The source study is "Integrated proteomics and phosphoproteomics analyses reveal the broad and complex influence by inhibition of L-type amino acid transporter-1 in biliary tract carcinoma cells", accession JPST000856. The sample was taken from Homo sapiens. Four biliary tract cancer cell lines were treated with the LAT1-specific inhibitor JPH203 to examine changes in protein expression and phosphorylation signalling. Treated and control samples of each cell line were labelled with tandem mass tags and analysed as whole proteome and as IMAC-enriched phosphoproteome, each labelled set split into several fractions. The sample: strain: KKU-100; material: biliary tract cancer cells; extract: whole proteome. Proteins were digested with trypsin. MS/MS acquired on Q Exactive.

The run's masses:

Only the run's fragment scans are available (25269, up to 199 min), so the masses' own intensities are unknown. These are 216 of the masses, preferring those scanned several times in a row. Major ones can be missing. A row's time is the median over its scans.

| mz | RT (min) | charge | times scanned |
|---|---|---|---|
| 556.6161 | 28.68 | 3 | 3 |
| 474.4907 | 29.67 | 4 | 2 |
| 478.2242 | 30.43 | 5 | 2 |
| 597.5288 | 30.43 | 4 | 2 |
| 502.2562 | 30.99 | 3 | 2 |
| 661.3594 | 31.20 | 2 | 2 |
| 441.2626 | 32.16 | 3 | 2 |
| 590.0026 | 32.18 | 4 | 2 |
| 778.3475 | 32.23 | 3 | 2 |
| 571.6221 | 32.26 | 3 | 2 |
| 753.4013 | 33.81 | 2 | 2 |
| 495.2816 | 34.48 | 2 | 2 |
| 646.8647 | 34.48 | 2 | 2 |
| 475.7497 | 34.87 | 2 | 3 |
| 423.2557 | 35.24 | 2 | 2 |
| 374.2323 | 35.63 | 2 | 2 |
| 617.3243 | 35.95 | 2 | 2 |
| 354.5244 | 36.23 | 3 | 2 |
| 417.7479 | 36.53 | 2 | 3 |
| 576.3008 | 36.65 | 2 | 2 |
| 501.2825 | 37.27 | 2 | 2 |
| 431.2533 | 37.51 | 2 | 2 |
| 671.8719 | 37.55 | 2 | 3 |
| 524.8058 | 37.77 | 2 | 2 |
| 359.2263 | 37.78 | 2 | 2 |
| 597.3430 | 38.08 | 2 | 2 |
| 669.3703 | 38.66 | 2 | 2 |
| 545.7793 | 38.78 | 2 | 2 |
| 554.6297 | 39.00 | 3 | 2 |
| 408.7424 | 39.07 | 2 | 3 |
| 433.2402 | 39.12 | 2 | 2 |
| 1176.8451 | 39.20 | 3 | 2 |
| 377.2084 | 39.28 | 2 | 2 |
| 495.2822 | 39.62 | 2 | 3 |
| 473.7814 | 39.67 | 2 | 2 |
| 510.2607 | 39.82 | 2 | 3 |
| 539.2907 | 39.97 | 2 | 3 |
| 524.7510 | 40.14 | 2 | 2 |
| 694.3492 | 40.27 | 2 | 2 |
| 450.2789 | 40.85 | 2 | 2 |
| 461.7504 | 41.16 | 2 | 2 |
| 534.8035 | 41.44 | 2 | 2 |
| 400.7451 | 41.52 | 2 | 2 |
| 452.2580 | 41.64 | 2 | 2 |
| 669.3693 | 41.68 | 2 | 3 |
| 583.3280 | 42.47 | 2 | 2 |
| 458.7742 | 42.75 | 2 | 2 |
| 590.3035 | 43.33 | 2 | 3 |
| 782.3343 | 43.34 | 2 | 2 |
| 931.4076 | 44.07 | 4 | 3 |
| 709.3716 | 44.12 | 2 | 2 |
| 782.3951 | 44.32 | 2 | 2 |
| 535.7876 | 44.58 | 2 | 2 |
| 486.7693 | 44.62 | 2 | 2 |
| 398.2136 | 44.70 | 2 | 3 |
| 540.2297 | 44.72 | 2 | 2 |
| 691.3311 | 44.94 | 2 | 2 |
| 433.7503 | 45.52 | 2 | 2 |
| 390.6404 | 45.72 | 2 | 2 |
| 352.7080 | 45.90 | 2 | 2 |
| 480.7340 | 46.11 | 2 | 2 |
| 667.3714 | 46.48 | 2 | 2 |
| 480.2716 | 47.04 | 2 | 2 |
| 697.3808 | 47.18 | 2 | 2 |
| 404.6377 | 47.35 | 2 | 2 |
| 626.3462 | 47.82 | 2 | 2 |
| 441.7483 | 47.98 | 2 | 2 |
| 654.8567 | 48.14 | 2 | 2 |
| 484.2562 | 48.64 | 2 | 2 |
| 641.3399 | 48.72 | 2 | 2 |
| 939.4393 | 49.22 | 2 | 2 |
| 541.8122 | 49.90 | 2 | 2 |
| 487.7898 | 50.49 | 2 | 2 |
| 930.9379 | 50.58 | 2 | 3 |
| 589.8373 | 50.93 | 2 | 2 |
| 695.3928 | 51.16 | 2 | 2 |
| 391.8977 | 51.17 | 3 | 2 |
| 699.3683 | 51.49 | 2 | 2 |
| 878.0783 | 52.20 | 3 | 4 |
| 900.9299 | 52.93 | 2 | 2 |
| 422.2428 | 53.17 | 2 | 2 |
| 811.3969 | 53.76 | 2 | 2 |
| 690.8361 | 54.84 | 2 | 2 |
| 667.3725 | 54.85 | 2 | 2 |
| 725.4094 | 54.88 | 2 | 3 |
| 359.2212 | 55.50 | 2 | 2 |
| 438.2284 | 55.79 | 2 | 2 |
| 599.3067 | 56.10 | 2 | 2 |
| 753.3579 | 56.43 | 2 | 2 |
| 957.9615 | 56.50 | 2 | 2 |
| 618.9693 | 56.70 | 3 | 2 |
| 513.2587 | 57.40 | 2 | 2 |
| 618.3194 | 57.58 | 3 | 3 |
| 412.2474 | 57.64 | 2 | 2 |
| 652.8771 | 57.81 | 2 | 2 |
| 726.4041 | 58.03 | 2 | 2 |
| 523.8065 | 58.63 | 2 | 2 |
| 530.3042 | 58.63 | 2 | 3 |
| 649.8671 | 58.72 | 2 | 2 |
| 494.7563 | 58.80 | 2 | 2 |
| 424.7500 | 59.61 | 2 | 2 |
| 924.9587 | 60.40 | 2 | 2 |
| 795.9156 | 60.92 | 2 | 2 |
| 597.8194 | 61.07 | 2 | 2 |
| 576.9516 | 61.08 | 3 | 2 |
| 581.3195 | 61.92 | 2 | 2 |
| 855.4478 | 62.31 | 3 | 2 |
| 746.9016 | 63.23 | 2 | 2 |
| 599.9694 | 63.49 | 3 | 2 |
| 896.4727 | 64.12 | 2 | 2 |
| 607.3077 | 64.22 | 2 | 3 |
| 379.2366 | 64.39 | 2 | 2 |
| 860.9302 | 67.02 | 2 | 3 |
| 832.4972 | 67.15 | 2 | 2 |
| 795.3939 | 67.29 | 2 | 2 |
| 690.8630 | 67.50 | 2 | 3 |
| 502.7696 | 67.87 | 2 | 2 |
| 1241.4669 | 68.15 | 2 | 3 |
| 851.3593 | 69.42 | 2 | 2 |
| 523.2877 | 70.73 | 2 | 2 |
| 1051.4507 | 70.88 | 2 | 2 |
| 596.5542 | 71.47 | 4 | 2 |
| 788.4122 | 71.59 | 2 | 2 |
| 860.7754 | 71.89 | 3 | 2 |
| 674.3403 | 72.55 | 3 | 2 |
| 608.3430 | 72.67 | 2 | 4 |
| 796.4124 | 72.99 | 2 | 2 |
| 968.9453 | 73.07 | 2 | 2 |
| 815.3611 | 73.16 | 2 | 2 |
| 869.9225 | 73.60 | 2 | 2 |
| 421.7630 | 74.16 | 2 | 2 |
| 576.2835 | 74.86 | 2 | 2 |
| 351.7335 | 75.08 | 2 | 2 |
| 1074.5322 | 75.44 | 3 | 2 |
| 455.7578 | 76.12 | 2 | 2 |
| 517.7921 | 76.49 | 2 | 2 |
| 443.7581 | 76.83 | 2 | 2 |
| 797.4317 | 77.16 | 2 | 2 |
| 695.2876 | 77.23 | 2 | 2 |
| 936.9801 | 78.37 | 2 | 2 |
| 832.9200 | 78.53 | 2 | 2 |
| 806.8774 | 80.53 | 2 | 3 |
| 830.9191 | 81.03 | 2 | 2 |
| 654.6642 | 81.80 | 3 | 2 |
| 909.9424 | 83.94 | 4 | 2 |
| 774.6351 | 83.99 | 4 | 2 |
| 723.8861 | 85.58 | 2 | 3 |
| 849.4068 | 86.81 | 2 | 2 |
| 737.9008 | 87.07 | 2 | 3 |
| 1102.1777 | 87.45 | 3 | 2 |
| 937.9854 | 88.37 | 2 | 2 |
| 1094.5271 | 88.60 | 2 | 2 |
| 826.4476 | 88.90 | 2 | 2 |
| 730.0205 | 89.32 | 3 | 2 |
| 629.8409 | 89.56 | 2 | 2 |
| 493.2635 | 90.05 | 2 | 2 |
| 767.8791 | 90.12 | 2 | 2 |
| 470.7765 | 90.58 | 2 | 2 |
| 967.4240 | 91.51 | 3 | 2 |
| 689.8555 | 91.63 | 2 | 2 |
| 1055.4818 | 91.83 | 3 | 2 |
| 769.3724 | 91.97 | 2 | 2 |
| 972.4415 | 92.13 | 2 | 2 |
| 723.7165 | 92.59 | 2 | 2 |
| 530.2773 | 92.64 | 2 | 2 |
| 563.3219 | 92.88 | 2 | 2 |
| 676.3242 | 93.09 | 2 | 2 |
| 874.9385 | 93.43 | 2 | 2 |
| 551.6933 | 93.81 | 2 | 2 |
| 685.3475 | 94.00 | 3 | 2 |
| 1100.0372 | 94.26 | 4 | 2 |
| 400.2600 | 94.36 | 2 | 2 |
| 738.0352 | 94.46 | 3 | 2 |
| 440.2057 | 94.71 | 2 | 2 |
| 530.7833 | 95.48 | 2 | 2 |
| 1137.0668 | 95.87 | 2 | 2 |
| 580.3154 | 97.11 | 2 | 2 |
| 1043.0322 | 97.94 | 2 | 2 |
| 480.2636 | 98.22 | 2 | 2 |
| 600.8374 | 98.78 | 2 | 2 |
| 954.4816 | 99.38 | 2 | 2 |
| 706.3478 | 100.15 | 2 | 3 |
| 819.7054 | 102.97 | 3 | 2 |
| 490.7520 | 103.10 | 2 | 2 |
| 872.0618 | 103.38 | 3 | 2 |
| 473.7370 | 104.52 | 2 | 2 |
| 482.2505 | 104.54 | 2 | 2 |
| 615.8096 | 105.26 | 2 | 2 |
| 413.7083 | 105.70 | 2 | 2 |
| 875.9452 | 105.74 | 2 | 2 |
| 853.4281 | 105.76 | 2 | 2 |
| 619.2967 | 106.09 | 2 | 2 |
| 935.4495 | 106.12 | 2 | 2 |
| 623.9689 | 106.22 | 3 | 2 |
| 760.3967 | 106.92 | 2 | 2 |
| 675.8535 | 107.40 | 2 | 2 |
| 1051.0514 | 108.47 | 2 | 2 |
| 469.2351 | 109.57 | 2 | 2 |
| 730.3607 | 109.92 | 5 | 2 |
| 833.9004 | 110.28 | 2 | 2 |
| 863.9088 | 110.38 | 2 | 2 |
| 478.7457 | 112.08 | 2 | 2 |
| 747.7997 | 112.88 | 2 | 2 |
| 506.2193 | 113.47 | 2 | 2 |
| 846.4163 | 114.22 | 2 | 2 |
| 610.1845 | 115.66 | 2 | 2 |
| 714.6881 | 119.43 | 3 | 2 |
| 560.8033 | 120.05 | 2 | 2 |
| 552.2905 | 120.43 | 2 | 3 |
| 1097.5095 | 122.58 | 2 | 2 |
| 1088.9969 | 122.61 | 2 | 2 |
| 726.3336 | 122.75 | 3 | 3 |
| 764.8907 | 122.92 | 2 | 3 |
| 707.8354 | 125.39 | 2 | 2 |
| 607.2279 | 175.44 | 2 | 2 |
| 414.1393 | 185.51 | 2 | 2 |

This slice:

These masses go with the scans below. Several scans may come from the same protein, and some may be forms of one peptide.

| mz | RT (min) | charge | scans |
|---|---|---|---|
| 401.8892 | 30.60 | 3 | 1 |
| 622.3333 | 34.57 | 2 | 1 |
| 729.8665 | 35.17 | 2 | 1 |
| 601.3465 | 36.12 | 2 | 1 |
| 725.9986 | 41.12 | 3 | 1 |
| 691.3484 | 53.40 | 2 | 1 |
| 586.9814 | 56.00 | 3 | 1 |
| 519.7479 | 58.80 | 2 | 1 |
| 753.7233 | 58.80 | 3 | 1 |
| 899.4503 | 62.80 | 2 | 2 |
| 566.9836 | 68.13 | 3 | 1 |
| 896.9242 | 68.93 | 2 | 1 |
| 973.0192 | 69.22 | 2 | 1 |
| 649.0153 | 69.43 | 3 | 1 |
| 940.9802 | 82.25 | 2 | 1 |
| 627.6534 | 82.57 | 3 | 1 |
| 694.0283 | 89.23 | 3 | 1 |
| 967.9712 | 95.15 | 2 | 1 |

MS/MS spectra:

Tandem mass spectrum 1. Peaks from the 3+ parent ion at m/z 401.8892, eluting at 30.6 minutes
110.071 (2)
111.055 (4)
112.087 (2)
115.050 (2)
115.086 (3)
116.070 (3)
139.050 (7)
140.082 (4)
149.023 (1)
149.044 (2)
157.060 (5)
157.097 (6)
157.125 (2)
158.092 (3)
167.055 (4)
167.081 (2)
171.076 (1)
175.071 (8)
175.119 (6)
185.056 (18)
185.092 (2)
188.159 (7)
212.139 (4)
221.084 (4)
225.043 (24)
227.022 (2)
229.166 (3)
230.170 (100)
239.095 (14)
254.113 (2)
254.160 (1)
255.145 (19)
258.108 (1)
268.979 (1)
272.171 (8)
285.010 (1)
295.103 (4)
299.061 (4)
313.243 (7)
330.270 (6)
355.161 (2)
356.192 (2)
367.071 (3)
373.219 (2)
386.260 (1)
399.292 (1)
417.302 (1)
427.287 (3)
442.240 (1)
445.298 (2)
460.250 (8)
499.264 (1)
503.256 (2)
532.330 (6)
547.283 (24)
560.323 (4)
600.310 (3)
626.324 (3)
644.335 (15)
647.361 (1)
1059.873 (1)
Suggested sequence: DSK[TMT6plex]PSSTPR
Match probability: 0.99
Matched peaks: 112.087 is immonium R-NH3, 158.092 is y1-NH3, 175.071 is a2, 175.119 is y1, 185.056 is b2-H2O, 230.170 is cleaved tag, 254.160 is y2-H2O, 255.145 is y2-NH3, 272.171 is y2, 356.192 is y3-NH3, 373.219 is y3, 442.240 is y4-H2O, 460.250 is y4, 532.330 is a3, 547.283 is y5, 560.323 is b3, 626.324 is y6-H2O, 644.335 is y6

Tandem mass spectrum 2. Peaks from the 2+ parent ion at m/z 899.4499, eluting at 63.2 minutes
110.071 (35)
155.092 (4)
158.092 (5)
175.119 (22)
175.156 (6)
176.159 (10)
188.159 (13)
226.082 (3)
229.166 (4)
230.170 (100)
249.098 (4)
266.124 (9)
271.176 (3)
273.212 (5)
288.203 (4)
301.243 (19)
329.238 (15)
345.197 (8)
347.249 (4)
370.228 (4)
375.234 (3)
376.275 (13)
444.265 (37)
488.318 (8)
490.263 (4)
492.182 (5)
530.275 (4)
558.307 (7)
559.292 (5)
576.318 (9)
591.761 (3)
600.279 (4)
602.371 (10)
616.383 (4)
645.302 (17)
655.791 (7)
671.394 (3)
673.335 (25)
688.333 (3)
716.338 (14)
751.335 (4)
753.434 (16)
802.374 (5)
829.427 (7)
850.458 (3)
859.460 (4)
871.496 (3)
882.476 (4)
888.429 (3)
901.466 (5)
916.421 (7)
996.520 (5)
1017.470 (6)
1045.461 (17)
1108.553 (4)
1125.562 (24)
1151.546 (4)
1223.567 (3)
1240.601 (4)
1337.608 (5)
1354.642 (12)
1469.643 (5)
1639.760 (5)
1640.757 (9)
Suggested sequence: [TMT6plex]-VDNDENEHQLSLR
Match probability: 0.99
Matched peaks: 110.071 is immonium H, 158.092 is y1-NH3, 175.119 is y1, 230.170 is cleaved tag, 266.124 is HQ internal, 271.176 is y2-NH3, 288.203 is y2, 301.243 is a1, 329.238 is b1, 375.234 is y3, 444.265 is b2, 488.318 is y4, 558.307 is b3, 591.761 is b8++, 655.791 is b9++, 673.335 is b4, 753.434 is y6, 802.374 is b5, 882.476 is y7, 888.429 is a6, 916.421 is b6, 996.520 is y8, 1017.470 is a7, 1045.461 is b7, 1125.562 is y9, 1223.567 is y10-NH3, 1337.608 is y11-NH3, 1354.642 is y11

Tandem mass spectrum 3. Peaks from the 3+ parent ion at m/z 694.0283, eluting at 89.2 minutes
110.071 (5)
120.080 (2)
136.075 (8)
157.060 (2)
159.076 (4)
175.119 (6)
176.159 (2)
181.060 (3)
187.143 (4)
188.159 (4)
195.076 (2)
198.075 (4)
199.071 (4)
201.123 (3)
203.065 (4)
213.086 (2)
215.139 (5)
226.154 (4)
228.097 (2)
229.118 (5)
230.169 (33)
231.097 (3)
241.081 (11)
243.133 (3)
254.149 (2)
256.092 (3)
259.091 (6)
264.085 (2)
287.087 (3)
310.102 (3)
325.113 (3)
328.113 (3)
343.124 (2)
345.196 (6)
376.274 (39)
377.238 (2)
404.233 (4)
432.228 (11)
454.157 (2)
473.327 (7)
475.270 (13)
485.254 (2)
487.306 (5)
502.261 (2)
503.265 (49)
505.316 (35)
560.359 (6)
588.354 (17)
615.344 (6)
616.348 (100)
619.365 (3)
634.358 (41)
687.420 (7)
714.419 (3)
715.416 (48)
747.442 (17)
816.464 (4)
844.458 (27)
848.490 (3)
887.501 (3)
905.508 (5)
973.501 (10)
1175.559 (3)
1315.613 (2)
Suggested sequence: [TMT6plex]-DSALVEESN[Deamidated]GTLEEK[TMT6plex]
Match probability: 0.98
Matched peaks: 159.076 is SA internal, 187.143 is TL-CO internal, 201.123 is VE-CO internal, 203.065 is SN[Deamidated] internal, 215.139 is TL internal, 229.118 is VE internal, 230.169 is cleaved tag, 231.097 is EE-CO internal, 241.081 is EE-H2O internal, 243.133 is LE internal, 259.091 is EE internal, 345.196 is b1, 376.274 is y1, 404.233 is a2, 432.228 is b2, 475.270 is a3, 485.254 is b3-H2O, 487.306 is y2-H2O, 502.261 is y7-NH3++, 503.265 is b3, 505.316 is y2, 588.354 is a4, 616.348 is b4, 634.358 is y3, 687.420 is a5, 715.416 is b5, 747.442 is y4, 816.464 is a6, 844.458 is b6, 848.490 is y5, 887.501 is y6-H2O, 905.508 is y6, 973.501 is b7, 1175.559 is b9, 1315.613 is b11-H2O

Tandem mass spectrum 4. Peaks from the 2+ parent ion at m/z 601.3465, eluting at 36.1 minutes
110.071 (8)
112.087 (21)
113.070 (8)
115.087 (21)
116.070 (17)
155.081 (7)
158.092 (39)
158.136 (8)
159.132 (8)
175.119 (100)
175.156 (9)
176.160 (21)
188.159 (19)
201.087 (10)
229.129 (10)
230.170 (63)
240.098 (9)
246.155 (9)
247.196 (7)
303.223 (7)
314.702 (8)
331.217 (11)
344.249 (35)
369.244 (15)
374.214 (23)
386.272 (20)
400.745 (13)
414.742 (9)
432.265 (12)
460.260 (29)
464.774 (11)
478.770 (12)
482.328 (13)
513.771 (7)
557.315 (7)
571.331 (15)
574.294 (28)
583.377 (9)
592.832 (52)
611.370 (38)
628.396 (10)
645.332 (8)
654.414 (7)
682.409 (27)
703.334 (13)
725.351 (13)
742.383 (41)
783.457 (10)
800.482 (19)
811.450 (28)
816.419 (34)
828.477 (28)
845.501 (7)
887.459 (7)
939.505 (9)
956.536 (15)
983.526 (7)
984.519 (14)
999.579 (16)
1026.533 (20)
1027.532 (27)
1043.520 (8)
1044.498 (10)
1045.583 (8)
Suggested sequence: [TMT6plex]-RLEAEQAR
Match probability: 0.99
Matched peaks: 112.087 is immonium R-NH3, 158.092 is y1-NH3, 175.119 is y1, 201.087 is EA internal, 229.129 is y2-NH3, 230.170 is cleaved tag, 246.155 is y2, 374.214 is y3, 386.272 is b1, 414.742 is b5++, 478.770 is b6++, 482.328 is b2-NH3, 574.294 is y5, 592.832 is parent-NH3++, 611.370 is b3-NH3, 628.396 is b3, 682.409 is b4-NH3, 703.334 is y6, 800.482 is a5, 811.450 is b5-NH3, 816.419 is y7, 828.477 is b5, 939.505 is b6-NH3, 956.536 is b6

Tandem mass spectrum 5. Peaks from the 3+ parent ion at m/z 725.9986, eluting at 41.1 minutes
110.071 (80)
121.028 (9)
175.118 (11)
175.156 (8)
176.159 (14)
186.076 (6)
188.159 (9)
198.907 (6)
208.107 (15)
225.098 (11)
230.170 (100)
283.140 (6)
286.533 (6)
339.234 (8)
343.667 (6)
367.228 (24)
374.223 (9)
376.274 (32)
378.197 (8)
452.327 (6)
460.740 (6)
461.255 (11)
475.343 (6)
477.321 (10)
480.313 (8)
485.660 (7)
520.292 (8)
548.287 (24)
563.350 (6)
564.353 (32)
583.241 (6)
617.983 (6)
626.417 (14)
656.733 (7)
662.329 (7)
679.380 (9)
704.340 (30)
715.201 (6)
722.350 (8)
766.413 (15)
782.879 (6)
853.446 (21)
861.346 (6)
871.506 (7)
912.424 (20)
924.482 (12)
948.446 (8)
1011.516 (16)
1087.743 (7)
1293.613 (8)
Suggested sequence: [TMT6plex]-GSSSSS[Phospho]PEHSASSDSTK[TMT6plex]
Match probability: 0.80
Other candidates: [TMT6plex]-GSSSSSPEHS[Phospho]ASSDSTK[TMT6plex] (0.10); [TMT6plex]-GSSSS[Phospho]SPEHSASSDSTK[TMT6plex] (0.05)
These differ only in where the modification sits.
Matched peaks (best match): 110.071 is immonium H, 225.098 is HS internal, 230.170 is cleaved tag, 374.223 is b2, 376.274 is y1, 461.255 is b3, 477.321 is y2, 520.292 is a4, 548.287 is b4, 564.353 is y3, 583.241 is b9++, 679.380 is y4, 704.340 is b6-H3PO4, 722.350 is y12-H3PO4++, 766.413 is y5, 853.446 is y6, 924.482 is y7, 1011.516 is y8

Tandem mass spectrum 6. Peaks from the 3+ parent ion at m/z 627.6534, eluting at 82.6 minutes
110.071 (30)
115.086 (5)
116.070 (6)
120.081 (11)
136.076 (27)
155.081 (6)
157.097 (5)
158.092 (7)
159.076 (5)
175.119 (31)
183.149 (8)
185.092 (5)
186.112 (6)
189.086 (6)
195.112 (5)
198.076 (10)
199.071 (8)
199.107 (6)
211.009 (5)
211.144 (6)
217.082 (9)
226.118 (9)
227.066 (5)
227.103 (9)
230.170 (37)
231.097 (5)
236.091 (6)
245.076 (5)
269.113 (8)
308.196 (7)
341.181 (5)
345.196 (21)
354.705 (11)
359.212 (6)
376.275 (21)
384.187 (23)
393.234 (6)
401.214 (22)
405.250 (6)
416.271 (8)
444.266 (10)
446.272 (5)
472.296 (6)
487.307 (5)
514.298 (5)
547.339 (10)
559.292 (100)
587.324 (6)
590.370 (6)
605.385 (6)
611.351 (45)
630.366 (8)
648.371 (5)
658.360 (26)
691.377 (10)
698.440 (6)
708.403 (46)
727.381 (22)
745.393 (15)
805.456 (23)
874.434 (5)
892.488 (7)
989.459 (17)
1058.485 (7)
Suggested sequence: [TMT6plex]-DVDVSEDSPPPLPER
Match probability: 0.99
Matched peaks: 157.097 is SP-CO internal, 158.092 is y1-NH3, 175.119 is y1, 183.149 is PL-CO internal, 185.092 is SP internal, 189.086 is SE-CO internal, 195.112 is PP internal, 199.071 is SE-H2O internal, 199.107 is PE-CO internal, 211.144 is PL internal, 217.082 is SE internal, 227.066 is ED-H2O internal, 227.103 is PE internal, 230.170 is cleaved tag, 245.076 is ED internal, 308.196 is PPL internal, 345.196 is b1, 354.705 is y6++, 384.187 is y3-NH3, 401.214 is y3, 405.250 is PPPL internal, 416.271 is a2, 444.266 is b2, 514.298 is y4, 559.292 is b3, 611.351 is y5, 630.366 is a4, 658.360 is b4, 691.377 is y6-NH3, 708.403 is y6, 727.381 is b5-H2O, 745.393 is b5, 805.456 is y7, 874.434 is b6, 892.488 is y8, 989.459 is b7, 1058.485 is b8-H2O

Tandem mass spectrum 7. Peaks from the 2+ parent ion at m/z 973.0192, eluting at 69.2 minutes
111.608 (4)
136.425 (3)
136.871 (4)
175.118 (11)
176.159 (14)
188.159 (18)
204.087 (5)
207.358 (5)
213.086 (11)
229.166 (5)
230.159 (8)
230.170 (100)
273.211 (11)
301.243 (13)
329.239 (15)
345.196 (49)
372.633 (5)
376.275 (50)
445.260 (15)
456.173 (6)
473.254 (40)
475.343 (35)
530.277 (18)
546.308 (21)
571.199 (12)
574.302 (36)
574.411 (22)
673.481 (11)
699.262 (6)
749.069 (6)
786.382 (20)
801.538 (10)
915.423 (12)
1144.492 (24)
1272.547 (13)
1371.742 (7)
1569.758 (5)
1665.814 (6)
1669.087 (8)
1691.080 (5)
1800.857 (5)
Suggested sequence: [TMT6plex]-DQTPDENDQVVVK[TMT6plex]
Match probability: 0.99
Matched peaks: 213.086 is PD internal, 230.170 is cleaved tag, 345.196 is b1, 376.275 is y1, 445.260 is a2, 456.173 is PDEN internal, 473.254 is b2, 475.343 is y2, 546.308 is a3, 571.199 is PDEND internal, 574.302 is b3, 574.411 is y3, 673.481 is y4, 786.382 is b5, 801.538 is y5, 915.423 is b6, 1144.492 is b8, 1272.547 is b9, 1569.758 is b12

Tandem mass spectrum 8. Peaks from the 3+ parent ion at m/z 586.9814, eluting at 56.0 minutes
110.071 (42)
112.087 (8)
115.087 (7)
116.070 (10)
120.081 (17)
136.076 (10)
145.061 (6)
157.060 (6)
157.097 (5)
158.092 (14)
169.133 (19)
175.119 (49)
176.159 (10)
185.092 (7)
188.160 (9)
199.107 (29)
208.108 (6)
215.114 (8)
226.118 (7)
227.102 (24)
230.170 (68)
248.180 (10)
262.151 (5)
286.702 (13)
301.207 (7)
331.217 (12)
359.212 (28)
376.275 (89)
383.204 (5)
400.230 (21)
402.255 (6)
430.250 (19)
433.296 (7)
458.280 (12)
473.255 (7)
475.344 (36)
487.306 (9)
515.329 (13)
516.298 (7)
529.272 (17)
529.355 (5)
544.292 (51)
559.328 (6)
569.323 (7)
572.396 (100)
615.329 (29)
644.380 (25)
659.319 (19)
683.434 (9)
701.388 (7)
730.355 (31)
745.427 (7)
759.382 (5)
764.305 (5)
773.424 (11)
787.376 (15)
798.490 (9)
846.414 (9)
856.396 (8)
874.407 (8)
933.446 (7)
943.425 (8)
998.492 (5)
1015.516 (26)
Suggested sequence: [TMT6plex]-EANAN[Deamidated]GSSPEPVK[TMT6plex]
Match probability: 0.99
Matched peaks: 145.061 is GS internal, 157.097 is SP-CO internal, 185.092 is SP internal, 199.107 is PE-CO internal, 227.102 is PE internal, 230.170 is cleaved tag, 286.702 is y3++, 331.217 is a1, 359.212 is b1, 376.275 is y1, 402.255 is a2, 430.250 is b2, 475.344 is y2, 516.298 is a3, 544.292 is b3, 572.396 is y3, 615.329 is b4, 683.434 is y4-H2O, 730.355 is b5, 759.382 is a6, 787.376 is b6, 798.490 is y5, 846.414 is a7, 856.396 is b7-H2O, 874.407 is b7, 943.425 is b8-H2O

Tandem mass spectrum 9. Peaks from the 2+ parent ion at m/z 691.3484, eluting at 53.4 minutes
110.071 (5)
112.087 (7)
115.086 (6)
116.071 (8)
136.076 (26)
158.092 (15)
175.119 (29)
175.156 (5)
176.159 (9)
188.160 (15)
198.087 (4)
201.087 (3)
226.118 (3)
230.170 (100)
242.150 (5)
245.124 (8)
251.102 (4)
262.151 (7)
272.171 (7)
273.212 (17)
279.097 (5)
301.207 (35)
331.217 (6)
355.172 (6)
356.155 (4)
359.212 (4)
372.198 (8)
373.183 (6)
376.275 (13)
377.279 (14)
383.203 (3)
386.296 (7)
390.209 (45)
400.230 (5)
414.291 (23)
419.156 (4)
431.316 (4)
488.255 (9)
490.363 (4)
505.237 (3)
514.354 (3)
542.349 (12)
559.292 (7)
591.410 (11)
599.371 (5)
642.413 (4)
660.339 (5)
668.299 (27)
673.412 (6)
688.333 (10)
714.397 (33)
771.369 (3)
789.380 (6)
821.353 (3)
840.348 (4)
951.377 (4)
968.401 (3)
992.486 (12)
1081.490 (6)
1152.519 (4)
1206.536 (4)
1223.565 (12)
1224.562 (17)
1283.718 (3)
Suggested sequence: [TMT6plex]-ALQGDYDQSR
Match probability: 0.99
Matched peaks: 112.087 is immonium R-NH3, 136.076 is immonium Y, 158.092 is y1-NH3, 175.119 is y1, 230.170 is cleaved tag, 242.150 is LQ internal, 245.124 is y2-NH3, 251.102 is DY-CO internal, 262.151 is y2, 273.212 is a1, 279.097 is DY internal, 301.207 is b1, 372.198 is y3-H2O, 373.183 is y3-NH3, 386.296 is a2, 390.209 is y3, 414.291 is b2, 505.237 is y4, 514.354 is a3, 542.349 is b3, 599.371 is b4, 668.299 is y5, 714.397 is b5, 840.348 is y7, 951.377 is y8-NH3, 968.401 is y8, 992.486 is b7, 1081.490 is y9
Likely co-fragmented peptide: [TMT6plex]-EEAETPAEATGK[TMT6plex]PQR, 3+, precursor 691.37. Ions: 400.230 is y3, 488.255 is b2, 559.292 is b3, 688.333 is b4, 789.380 is b5, 1283.718 is y10

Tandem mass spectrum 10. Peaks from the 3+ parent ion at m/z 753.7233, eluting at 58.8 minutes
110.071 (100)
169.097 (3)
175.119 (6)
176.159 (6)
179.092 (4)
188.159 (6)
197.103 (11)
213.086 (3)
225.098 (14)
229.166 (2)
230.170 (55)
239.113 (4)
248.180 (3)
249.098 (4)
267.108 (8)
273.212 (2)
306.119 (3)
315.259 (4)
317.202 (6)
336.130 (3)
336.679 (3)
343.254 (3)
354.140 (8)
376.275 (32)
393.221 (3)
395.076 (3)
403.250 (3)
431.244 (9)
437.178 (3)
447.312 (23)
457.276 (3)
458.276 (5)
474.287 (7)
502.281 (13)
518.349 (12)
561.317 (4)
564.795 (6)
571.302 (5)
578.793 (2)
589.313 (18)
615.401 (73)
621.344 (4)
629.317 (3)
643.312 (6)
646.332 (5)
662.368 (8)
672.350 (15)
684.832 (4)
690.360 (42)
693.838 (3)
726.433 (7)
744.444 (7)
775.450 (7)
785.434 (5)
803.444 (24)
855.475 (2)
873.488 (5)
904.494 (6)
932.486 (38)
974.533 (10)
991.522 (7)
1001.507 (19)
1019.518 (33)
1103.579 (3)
Suggested sequence: [TMT6plex]-SNASTLESHETEEPAAK[TMT6plex]
Match probability: 0.99
Matched peaks: 110.071 is immonium H, 169.097 is PA internal, 197.103 is SH-CO internal, 225.098 is SH internal, 230.170 is cleaved tag, 239.113 is HE-CO internal, 249.098 is HE-H2O internal, 267.108 is HE internal, 317.202 is b1, 336.130 is ESH-H2O internal, 354.140 is ESH internal, 376.275 is y1, 403.250 is a2, 431.244 is b2, 447.312 is y2, 474.287 is a3, 502.281 is b3, 518.349 is y3, 561.317 is a4, 571.302 is b4-H2O, 578.793 is b9++, 589.313 is b4, 615.401 is y4, 643.312 is b10++, 662.368 is a5, 672.350 is b5-H2O, 684.832 is b11-H2O++, 690.360 is b5, 693.838 is b11++, 726.433 is y5-H2O, 744.444 is y5, 775.450 is a6, 785.434 is b6-H2O, 803.444 is b6, 855.475 is y6-H2O, 873.488 is y6, 904.494 is a7, 932.486 is b7, 974.533 is y7, 991.522 is a8, 1001.507 is b8-H2O, 1019.518 is b8, 1103.579 is y8

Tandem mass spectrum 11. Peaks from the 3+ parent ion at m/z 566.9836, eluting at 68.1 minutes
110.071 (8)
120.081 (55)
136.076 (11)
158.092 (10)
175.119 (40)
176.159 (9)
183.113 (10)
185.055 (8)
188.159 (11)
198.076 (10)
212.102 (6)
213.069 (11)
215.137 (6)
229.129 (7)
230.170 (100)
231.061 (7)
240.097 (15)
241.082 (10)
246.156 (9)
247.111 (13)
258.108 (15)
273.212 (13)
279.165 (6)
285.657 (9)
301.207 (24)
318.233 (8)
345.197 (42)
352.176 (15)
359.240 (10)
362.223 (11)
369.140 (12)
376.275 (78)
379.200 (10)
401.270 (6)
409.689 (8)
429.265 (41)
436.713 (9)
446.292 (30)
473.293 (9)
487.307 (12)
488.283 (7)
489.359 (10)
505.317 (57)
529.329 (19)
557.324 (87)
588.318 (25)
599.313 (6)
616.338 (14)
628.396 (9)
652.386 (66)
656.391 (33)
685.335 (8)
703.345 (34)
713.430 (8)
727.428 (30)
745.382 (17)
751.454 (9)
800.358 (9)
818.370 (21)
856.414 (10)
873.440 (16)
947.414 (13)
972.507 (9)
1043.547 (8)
Suggested sequence: [TMT6plex]-AQQVAVQEQEIAR
Match probability: 0.99
Matched peaks: 158.092 is y1-NH3, 175.119 is y1, 229.129 is y2-NH3, 230.170 is cleaved tag, 246.156 is y2, 273.212 is a1, 301.207 is b1, 359.240 is y3, 401.270 is a2, 429.265 is b2, 488.283 is y4, 529.329 is a3, 557.324 is b3, 599.313 is y5-NH3, 616.338 is y5, 628.396 is a4, 656.391 is b4, 727.428 is b5, 745.382 is y6, 856.414 is y7-NH3, 873.440 is y7, 972.507 is y8, 1043.547 is y9

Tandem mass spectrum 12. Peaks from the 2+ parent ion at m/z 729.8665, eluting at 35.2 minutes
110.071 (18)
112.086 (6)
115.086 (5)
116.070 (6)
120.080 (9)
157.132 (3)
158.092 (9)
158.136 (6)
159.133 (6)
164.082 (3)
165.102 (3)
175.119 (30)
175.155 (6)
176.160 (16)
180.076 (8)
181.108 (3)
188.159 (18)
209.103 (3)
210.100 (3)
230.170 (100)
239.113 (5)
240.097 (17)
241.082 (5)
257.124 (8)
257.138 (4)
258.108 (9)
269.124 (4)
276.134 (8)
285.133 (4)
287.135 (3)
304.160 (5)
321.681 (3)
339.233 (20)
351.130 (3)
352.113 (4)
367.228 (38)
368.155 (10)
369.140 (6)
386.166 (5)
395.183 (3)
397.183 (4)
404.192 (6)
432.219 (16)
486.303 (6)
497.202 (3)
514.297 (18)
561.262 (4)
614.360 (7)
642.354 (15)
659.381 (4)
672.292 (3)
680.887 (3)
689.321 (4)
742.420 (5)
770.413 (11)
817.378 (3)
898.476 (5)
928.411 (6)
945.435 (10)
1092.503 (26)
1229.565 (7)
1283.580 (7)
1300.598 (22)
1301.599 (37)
Suggested sequence: [TMT6plex]-HFQQQEQER
Match probability: 0.99
Matched peaks: 110.071 is immonium H, 112.086 is immonium R-NH3, 120.080 is immonium F, 158.092 is y1-NH3, 175.119 is y1, 230.170 is cleaved tag, 240.097 is QE-H2O internal, 257.124 is QQ internal, 258.108 is QE internal, 276.134 is FQ internal, 287.135 is y2-NH3, 304.160 is y2, 339.233 is a1, 367.228 is b1, 368.155 is QQE-H2O internal, 386.166 is QQE internal, 404.192 is FQQ internal, 432.219 is y3, 486.303 is a2, 514.297 is b2, 561.262 is y4, 614.360 is a3, 642.354 is b3, 672.292 is y5-NH3, 689.321 is y5, 742.420 is a4, 770.413 is b4, 817.378 is y6, 898.476 is b5, 928.411 is y7-NH3, 945.435 is y7, 1092.503 is y8

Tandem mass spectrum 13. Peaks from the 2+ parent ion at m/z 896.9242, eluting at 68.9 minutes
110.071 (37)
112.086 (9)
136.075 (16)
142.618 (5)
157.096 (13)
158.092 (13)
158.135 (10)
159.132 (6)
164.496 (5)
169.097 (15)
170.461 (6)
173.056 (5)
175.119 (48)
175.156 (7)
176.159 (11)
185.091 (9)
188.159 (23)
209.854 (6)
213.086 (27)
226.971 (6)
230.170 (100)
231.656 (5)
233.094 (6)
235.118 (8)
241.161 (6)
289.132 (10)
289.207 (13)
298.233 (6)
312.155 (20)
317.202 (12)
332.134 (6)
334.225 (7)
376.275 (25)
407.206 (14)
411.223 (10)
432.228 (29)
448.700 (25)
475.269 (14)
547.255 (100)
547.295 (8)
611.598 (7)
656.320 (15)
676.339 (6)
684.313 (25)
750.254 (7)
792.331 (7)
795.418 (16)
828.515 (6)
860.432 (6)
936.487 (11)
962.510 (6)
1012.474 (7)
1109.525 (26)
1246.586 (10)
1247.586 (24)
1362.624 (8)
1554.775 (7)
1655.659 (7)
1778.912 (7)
Suggested sequence: [TMT6plex]-SDDHPDVVYETMR
Match probability: 0.99
Matched peaks: 110.071 is immonium H, 112.086 is immonium R-NH3, 136.075 is immonium Y, 158.092 is y1-NH3, 175.119 is y1, 185.091 is PD-CO internal, 213.086 is PD internal, 230.170 is cleaved tag, 233.094 is TM internal, 235.118 is HP internal, 289.132 is y2-NH3, 289.207 is a1, 312.155 is PDV internal, 317.202 is b1, 407.206 is y3, 411.223 is PDVV internal, 432.228 is b2, 448.700 is b6++, 547.255 is b3, 656.320 is a4, 684.313 is b4, 1012.474 is y8, 1109.525 is y9, 1246.586 is y10

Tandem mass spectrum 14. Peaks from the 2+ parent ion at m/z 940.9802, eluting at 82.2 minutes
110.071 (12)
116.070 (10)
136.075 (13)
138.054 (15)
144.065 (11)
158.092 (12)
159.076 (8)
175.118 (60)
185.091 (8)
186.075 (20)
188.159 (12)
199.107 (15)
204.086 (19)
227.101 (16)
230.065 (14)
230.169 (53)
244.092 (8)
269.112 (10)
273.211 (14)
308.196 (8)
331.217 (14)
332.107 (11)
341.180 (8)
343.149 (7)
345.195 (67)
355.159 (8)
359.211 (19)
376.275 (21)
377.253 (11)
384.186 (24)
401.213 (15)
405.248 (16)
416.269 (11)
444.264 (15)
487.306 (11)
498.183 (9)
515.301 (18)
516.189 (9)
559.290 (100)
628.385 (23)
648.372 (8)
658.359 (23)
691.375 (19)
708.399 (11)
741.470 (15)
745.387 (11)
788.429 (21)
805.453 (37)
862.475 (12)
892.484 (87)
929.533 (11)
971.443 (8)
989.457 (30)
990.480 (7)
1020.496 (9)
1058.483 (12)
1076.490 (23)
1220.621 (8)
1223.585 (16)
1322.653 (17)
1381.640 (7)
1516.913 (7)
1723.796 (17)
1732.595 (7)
Same neutral mass as scan 6, in a different charge state and at about the same time. Recurring here: that scan's b4, b5, b7, y1, y3, y6, y7 and y8.
Suggested sequence: [TMT6plex]-DVDVSEDSPPPLPER
Match probability: 0.99
Matched peaks: 158.092 is y1-NH3, 175.118 is y1, 185.091 is SP internal, 199.107 is PE-CO internal, 227.101 is PE internal, 230.169 is cleaved tag, 308.196 is PPL internal, 332.107 is SED internal, 345.195 is b1, 384.186 is y3-NH3, 401.213 is y3, 405.248 is PPPL internal, 416.269 is a2, 444.264 is b2, 559.290 is b3, 658.359 is b4, 691.375 is y6-NH3, 708.399 is y6, 745.387 is b5, 788.429 is y7-NH3, 805.453 is y7, 892.484 is y8, 971.443 is b7-H2O, 989.457 is b7, 990.480 is y9-NH3, 1058.483 is b8-H2O, 1076.490 is b8, 1223.585 is y11, 1322.653 is y12

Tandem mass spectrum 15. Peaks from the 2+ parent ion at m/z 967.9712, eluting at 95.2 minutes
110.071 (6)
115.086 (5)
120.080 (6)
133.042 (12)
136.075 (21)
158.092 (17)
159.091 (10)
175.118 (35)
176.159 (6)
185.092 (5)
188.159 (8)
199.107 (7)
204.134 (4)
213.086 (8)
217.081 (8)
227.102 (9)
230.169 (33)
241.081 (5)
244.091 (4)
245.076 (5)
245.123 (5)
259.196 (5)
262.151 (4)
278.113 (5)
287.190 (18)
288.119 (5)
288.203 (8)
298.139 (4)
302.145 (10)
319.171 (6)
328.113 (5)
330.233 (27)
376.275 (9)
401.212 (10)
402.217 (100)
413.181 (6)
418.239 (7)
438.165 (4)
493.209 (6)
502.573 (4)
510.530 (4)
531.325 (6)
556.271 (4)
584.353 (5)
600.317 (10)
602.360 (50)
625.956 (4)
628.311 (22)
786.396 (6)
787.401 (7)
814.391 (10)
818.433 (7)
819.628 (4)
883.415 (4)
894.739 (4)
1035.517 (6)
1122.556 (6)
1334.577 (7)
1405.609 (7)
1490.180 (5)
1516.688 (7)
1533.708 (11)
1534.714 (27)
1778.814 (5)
Suggested sequence: [TMT6plex]-GDPEWSSETDALVGSR
Match probability: 0.99
Matched peaks: 158.092 is y1-NH3, 159.091 is immonium W, 175.118 is y1, 185.092 is DP-CO internal, 199.107 is PE-CO internal, 213.086 is DP internal, 217.081 is SE internal, 227.102 is PE internal, 230.169 is cleaved tag, 245.123 is y2-NH3, 259.196 is a1, 262.151 is y2, 287.190 is b1, 288.119 is TDA internal, 302.145 is y3-NH3, 319.171 is y3, 401.212 is y4-NH3, 402.217 is b2, 413.181 is PEW internal, 418.239 is y4, 531.325 is y5, 584.353 is y6-H2O, 600.317 is a4, 602.360 is y6, 628.311 is b4, 786.396 is a5, 814.391 is b5, 818.433 is y8, 883.415 is b6-H2O, 1516.688 is y14-NH3, 1533.708 is y14

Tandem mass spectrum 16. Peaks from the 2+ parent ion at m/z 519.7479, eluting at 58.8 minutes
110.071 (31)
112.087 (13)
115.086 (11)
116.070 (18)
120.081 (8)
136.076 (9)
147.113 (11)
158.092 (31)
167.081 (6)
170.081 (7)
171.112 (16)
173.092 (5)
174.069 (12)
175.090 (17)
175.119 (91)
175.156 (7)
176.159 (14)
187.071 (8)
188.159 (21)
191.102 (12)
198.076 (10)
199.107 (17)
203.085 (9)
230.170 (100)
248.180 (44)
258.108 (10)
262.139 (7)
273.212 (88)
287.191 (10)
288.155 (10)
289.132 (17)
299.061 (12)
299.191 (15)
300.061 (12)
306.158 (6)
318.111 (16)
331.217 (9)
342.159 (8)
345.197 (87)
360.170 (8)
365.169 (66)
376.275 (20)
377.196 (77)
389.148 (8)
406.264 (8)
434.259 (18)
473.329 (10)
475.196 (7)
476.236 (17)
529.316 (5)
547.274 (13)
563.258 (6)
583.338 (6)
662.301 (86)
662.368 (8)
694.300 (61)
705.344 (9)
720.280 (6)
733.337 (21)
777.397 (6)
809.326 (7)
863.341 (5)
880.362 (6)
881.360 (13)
Suggested sequence: [TMT6plex]-N[Deamidated]MADAMR
Match probability: 0.99
Matched peaks: 112.087 is immonium R-NH3, 158.092 is y1-NH3, 175.119 is y1, 230.170 is cleaved tag, 258.108 is ADA internal, 289.132 is y2-NH3, 306.158 is y2, 318.111 is MAD internal, 345.197 is b1, 360.170 is y3-NH3, 377.196 is y3, 389.148 is MADA internal, 475.196 is y4-NH3, 476.236 is b2, 547.274 is b3, 563.258 is y5, 662.301 is b4, 694.300 is y6, 705.344 is a5, 733.337 is b5

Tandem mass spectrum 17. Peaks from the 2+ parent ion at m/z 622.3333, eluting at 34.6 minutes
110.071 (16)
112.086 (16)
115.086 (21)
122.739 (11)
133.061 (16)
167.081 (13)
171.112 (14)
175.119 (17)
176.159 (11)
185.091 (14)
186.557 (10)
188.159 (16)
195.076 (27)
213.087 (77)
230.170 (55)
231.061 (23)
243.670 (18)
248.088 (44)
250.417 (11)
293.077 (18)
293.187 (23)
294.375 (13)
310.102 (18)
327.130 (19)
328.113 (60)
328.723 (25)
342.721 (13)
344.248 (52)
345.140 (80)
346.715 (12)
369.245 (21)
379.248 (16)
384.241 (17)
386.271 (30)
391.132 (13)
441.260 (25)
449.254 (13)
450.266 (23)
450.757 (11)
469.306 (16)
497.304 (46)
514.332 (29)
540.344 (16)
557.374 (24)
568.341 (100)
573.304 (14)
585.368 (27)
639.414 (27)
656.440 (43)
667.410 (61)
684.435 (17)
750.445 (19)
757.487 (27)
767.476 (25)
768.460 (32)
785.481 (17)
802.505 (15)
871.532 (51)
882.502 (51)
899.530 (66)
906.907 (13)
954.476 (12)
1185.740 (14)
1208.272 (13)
Suggested sequence: unknown

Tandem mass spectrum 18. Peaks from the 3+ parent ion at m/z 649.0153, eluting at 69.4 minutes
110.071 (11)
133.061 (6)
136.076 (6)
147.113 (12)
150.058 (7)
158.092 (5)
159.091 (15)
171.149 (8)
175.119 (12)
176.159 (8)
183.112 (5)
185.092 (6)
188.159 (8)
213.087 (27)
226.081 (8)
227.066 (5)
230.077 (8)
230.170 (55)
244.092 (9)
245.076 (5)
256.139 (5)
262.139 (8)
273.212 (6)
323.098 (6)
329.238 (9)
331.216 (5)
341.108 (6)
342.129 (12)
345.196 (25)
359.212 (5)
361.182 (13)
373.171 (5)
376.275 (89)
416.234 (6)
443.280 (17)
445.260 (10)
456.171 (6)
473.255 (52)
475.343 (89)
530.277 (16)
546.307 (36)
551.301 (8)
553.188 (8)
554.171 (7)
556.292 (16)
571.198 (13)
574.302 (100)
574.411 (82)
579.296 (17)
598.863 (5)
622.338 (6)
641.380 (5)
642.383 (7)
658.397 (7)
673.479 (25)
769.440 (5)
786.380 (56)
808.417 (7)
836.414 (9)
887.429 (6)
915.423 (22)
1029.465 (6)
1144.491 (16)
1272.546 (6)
Same neutral mass as scan 7, in a different charge state and at about the same time. Recurring here: that scan's b5, b6, b8, b9, y1, y2, y3 and y4.
Suggested sequence: [TMT6plex]-DQTPDENDQVVVK[TMT6plex]
Match probability: 0.99
Matched peaks: 185.092 is PD-CO internal, 213.087 is PD internal, 226.081 is EN-H2O internal, 227.066 is DE-H2O internal, 230.077 is ND internal, 230.170 is cleaved tag, 244.092 is EN internal, 245.076 is DE internal, 342.129 is PDE internal, 345.196 is b1, 376.275 is y1, 445.260 is a2, 456.171 is PDEN internal, 473.255 is b2, 475.343 is y2, 546.307 is a3, 556.292 is b3-H2O, 571.198 is PDEND internal, 574.302 is b3, 574.411 is y3, 673.479 is y4, 786.380 is b5, 887.429 is a6, 915.423 is b6, 1029.465 is b7, 1144.491 is b8, 1272.546 is b9

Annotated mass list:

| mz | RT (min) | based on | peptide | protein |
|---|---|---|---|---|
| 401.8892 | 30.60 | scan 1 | DSK[TMT6plex]PSSTPR | NPM1 |
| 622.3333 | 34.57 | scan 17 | unassigned | - |
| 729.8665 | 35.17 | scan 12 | [TMT6plex]-HFQQQEQER | MAP7D1 |
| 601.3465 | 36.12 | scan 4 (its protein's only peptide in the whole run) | [TMT6plex]-RLEAEQAR | MAP7 (rests on one peptide) |
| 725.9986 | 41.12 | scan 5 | [TMT6plex]-GSSSSS[Phospho]PEHSASSDSTK[TMT6plex] (site uncertain) | USP36 |
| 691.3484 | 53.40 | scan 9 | [TMT6plex]-ALQGDYDQSR | MAD1L1 |
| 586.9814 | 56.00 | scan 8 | [TMT6plex]-EANAN[Deamidated]GSSPEPVK[TMT6plex] | MAP7D1 |
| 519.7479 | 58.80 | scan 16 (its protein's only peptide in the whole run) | [TMT6plex]-N[Deamidated]MADAMR | ACLY (rests on one peptide) |
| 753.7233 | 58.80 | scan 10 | [TMT6plex]-SNASTLESHETEEPAAK[TMT6plex] | TRMT6 |
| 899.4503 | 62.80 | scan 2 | [TMT6plex]-VDNDENEHQLSLR | NPM1 |
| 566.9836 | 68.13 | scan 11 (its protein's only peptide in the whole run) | [TMT6plex]-AQQVAVQEQEIAR | FLOT1 (rests on one peptide) |
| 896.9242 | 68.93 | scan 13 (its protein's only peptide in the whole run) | [TMT6plex]-SDDHPDVVYETMR | APPL1 (rests on one peptide) |
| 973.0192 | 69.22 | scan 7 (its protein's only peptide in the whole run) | [TMT6plex]-DQTPDENDQVVVK[TMT6plex] | IGF2BP3 (rests on one peptide) |
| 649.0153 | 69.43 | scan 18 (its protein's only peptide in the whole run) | [TMT6plex]-DQTPDENDQVVVK[TMT6plex] | IGF2BP3 (rests on one peptide) |
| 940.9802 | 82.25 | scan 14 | [TMT6plex]-DVDVSEDSPPPLPER | PTPN12 |
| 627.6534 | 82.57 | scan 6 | [TMT6plex]-DVDVSEDSPPPLPER | PTPN12 |
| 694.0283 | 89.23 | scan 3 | [TMT6plex]-DSALVEESN[Deamidated]GTLEEK[TMT6plex] | TRMT6 |
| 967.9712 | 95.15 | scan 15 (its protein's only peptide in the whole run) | [TMT6plex]-GDPEWSSETDALVGSR | TMEM179B (rests on one peptide) |

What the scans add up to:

- Scans 1 and 2: 2 peptides of Nucleophosmin (NPM1, P06748). These scans cover residues 33-45 and 213-221 of its 294 residues.
- Scans 3 and 10: 2 peptides of tRNA (adenine(58)-N(1))-methyltransferase non-catalytic subunit TRM6 (TRMT6, Q9UJA5). These scans cover residues 281-295 and 472-488 of its 497 residues.
- Scans 8 and 12: 2 peptides of MAP7 domain-containing protein 1 (MAP7D1, Q3KQU3). These scans cover residues 697-705 and 735-747 of its 841 residues.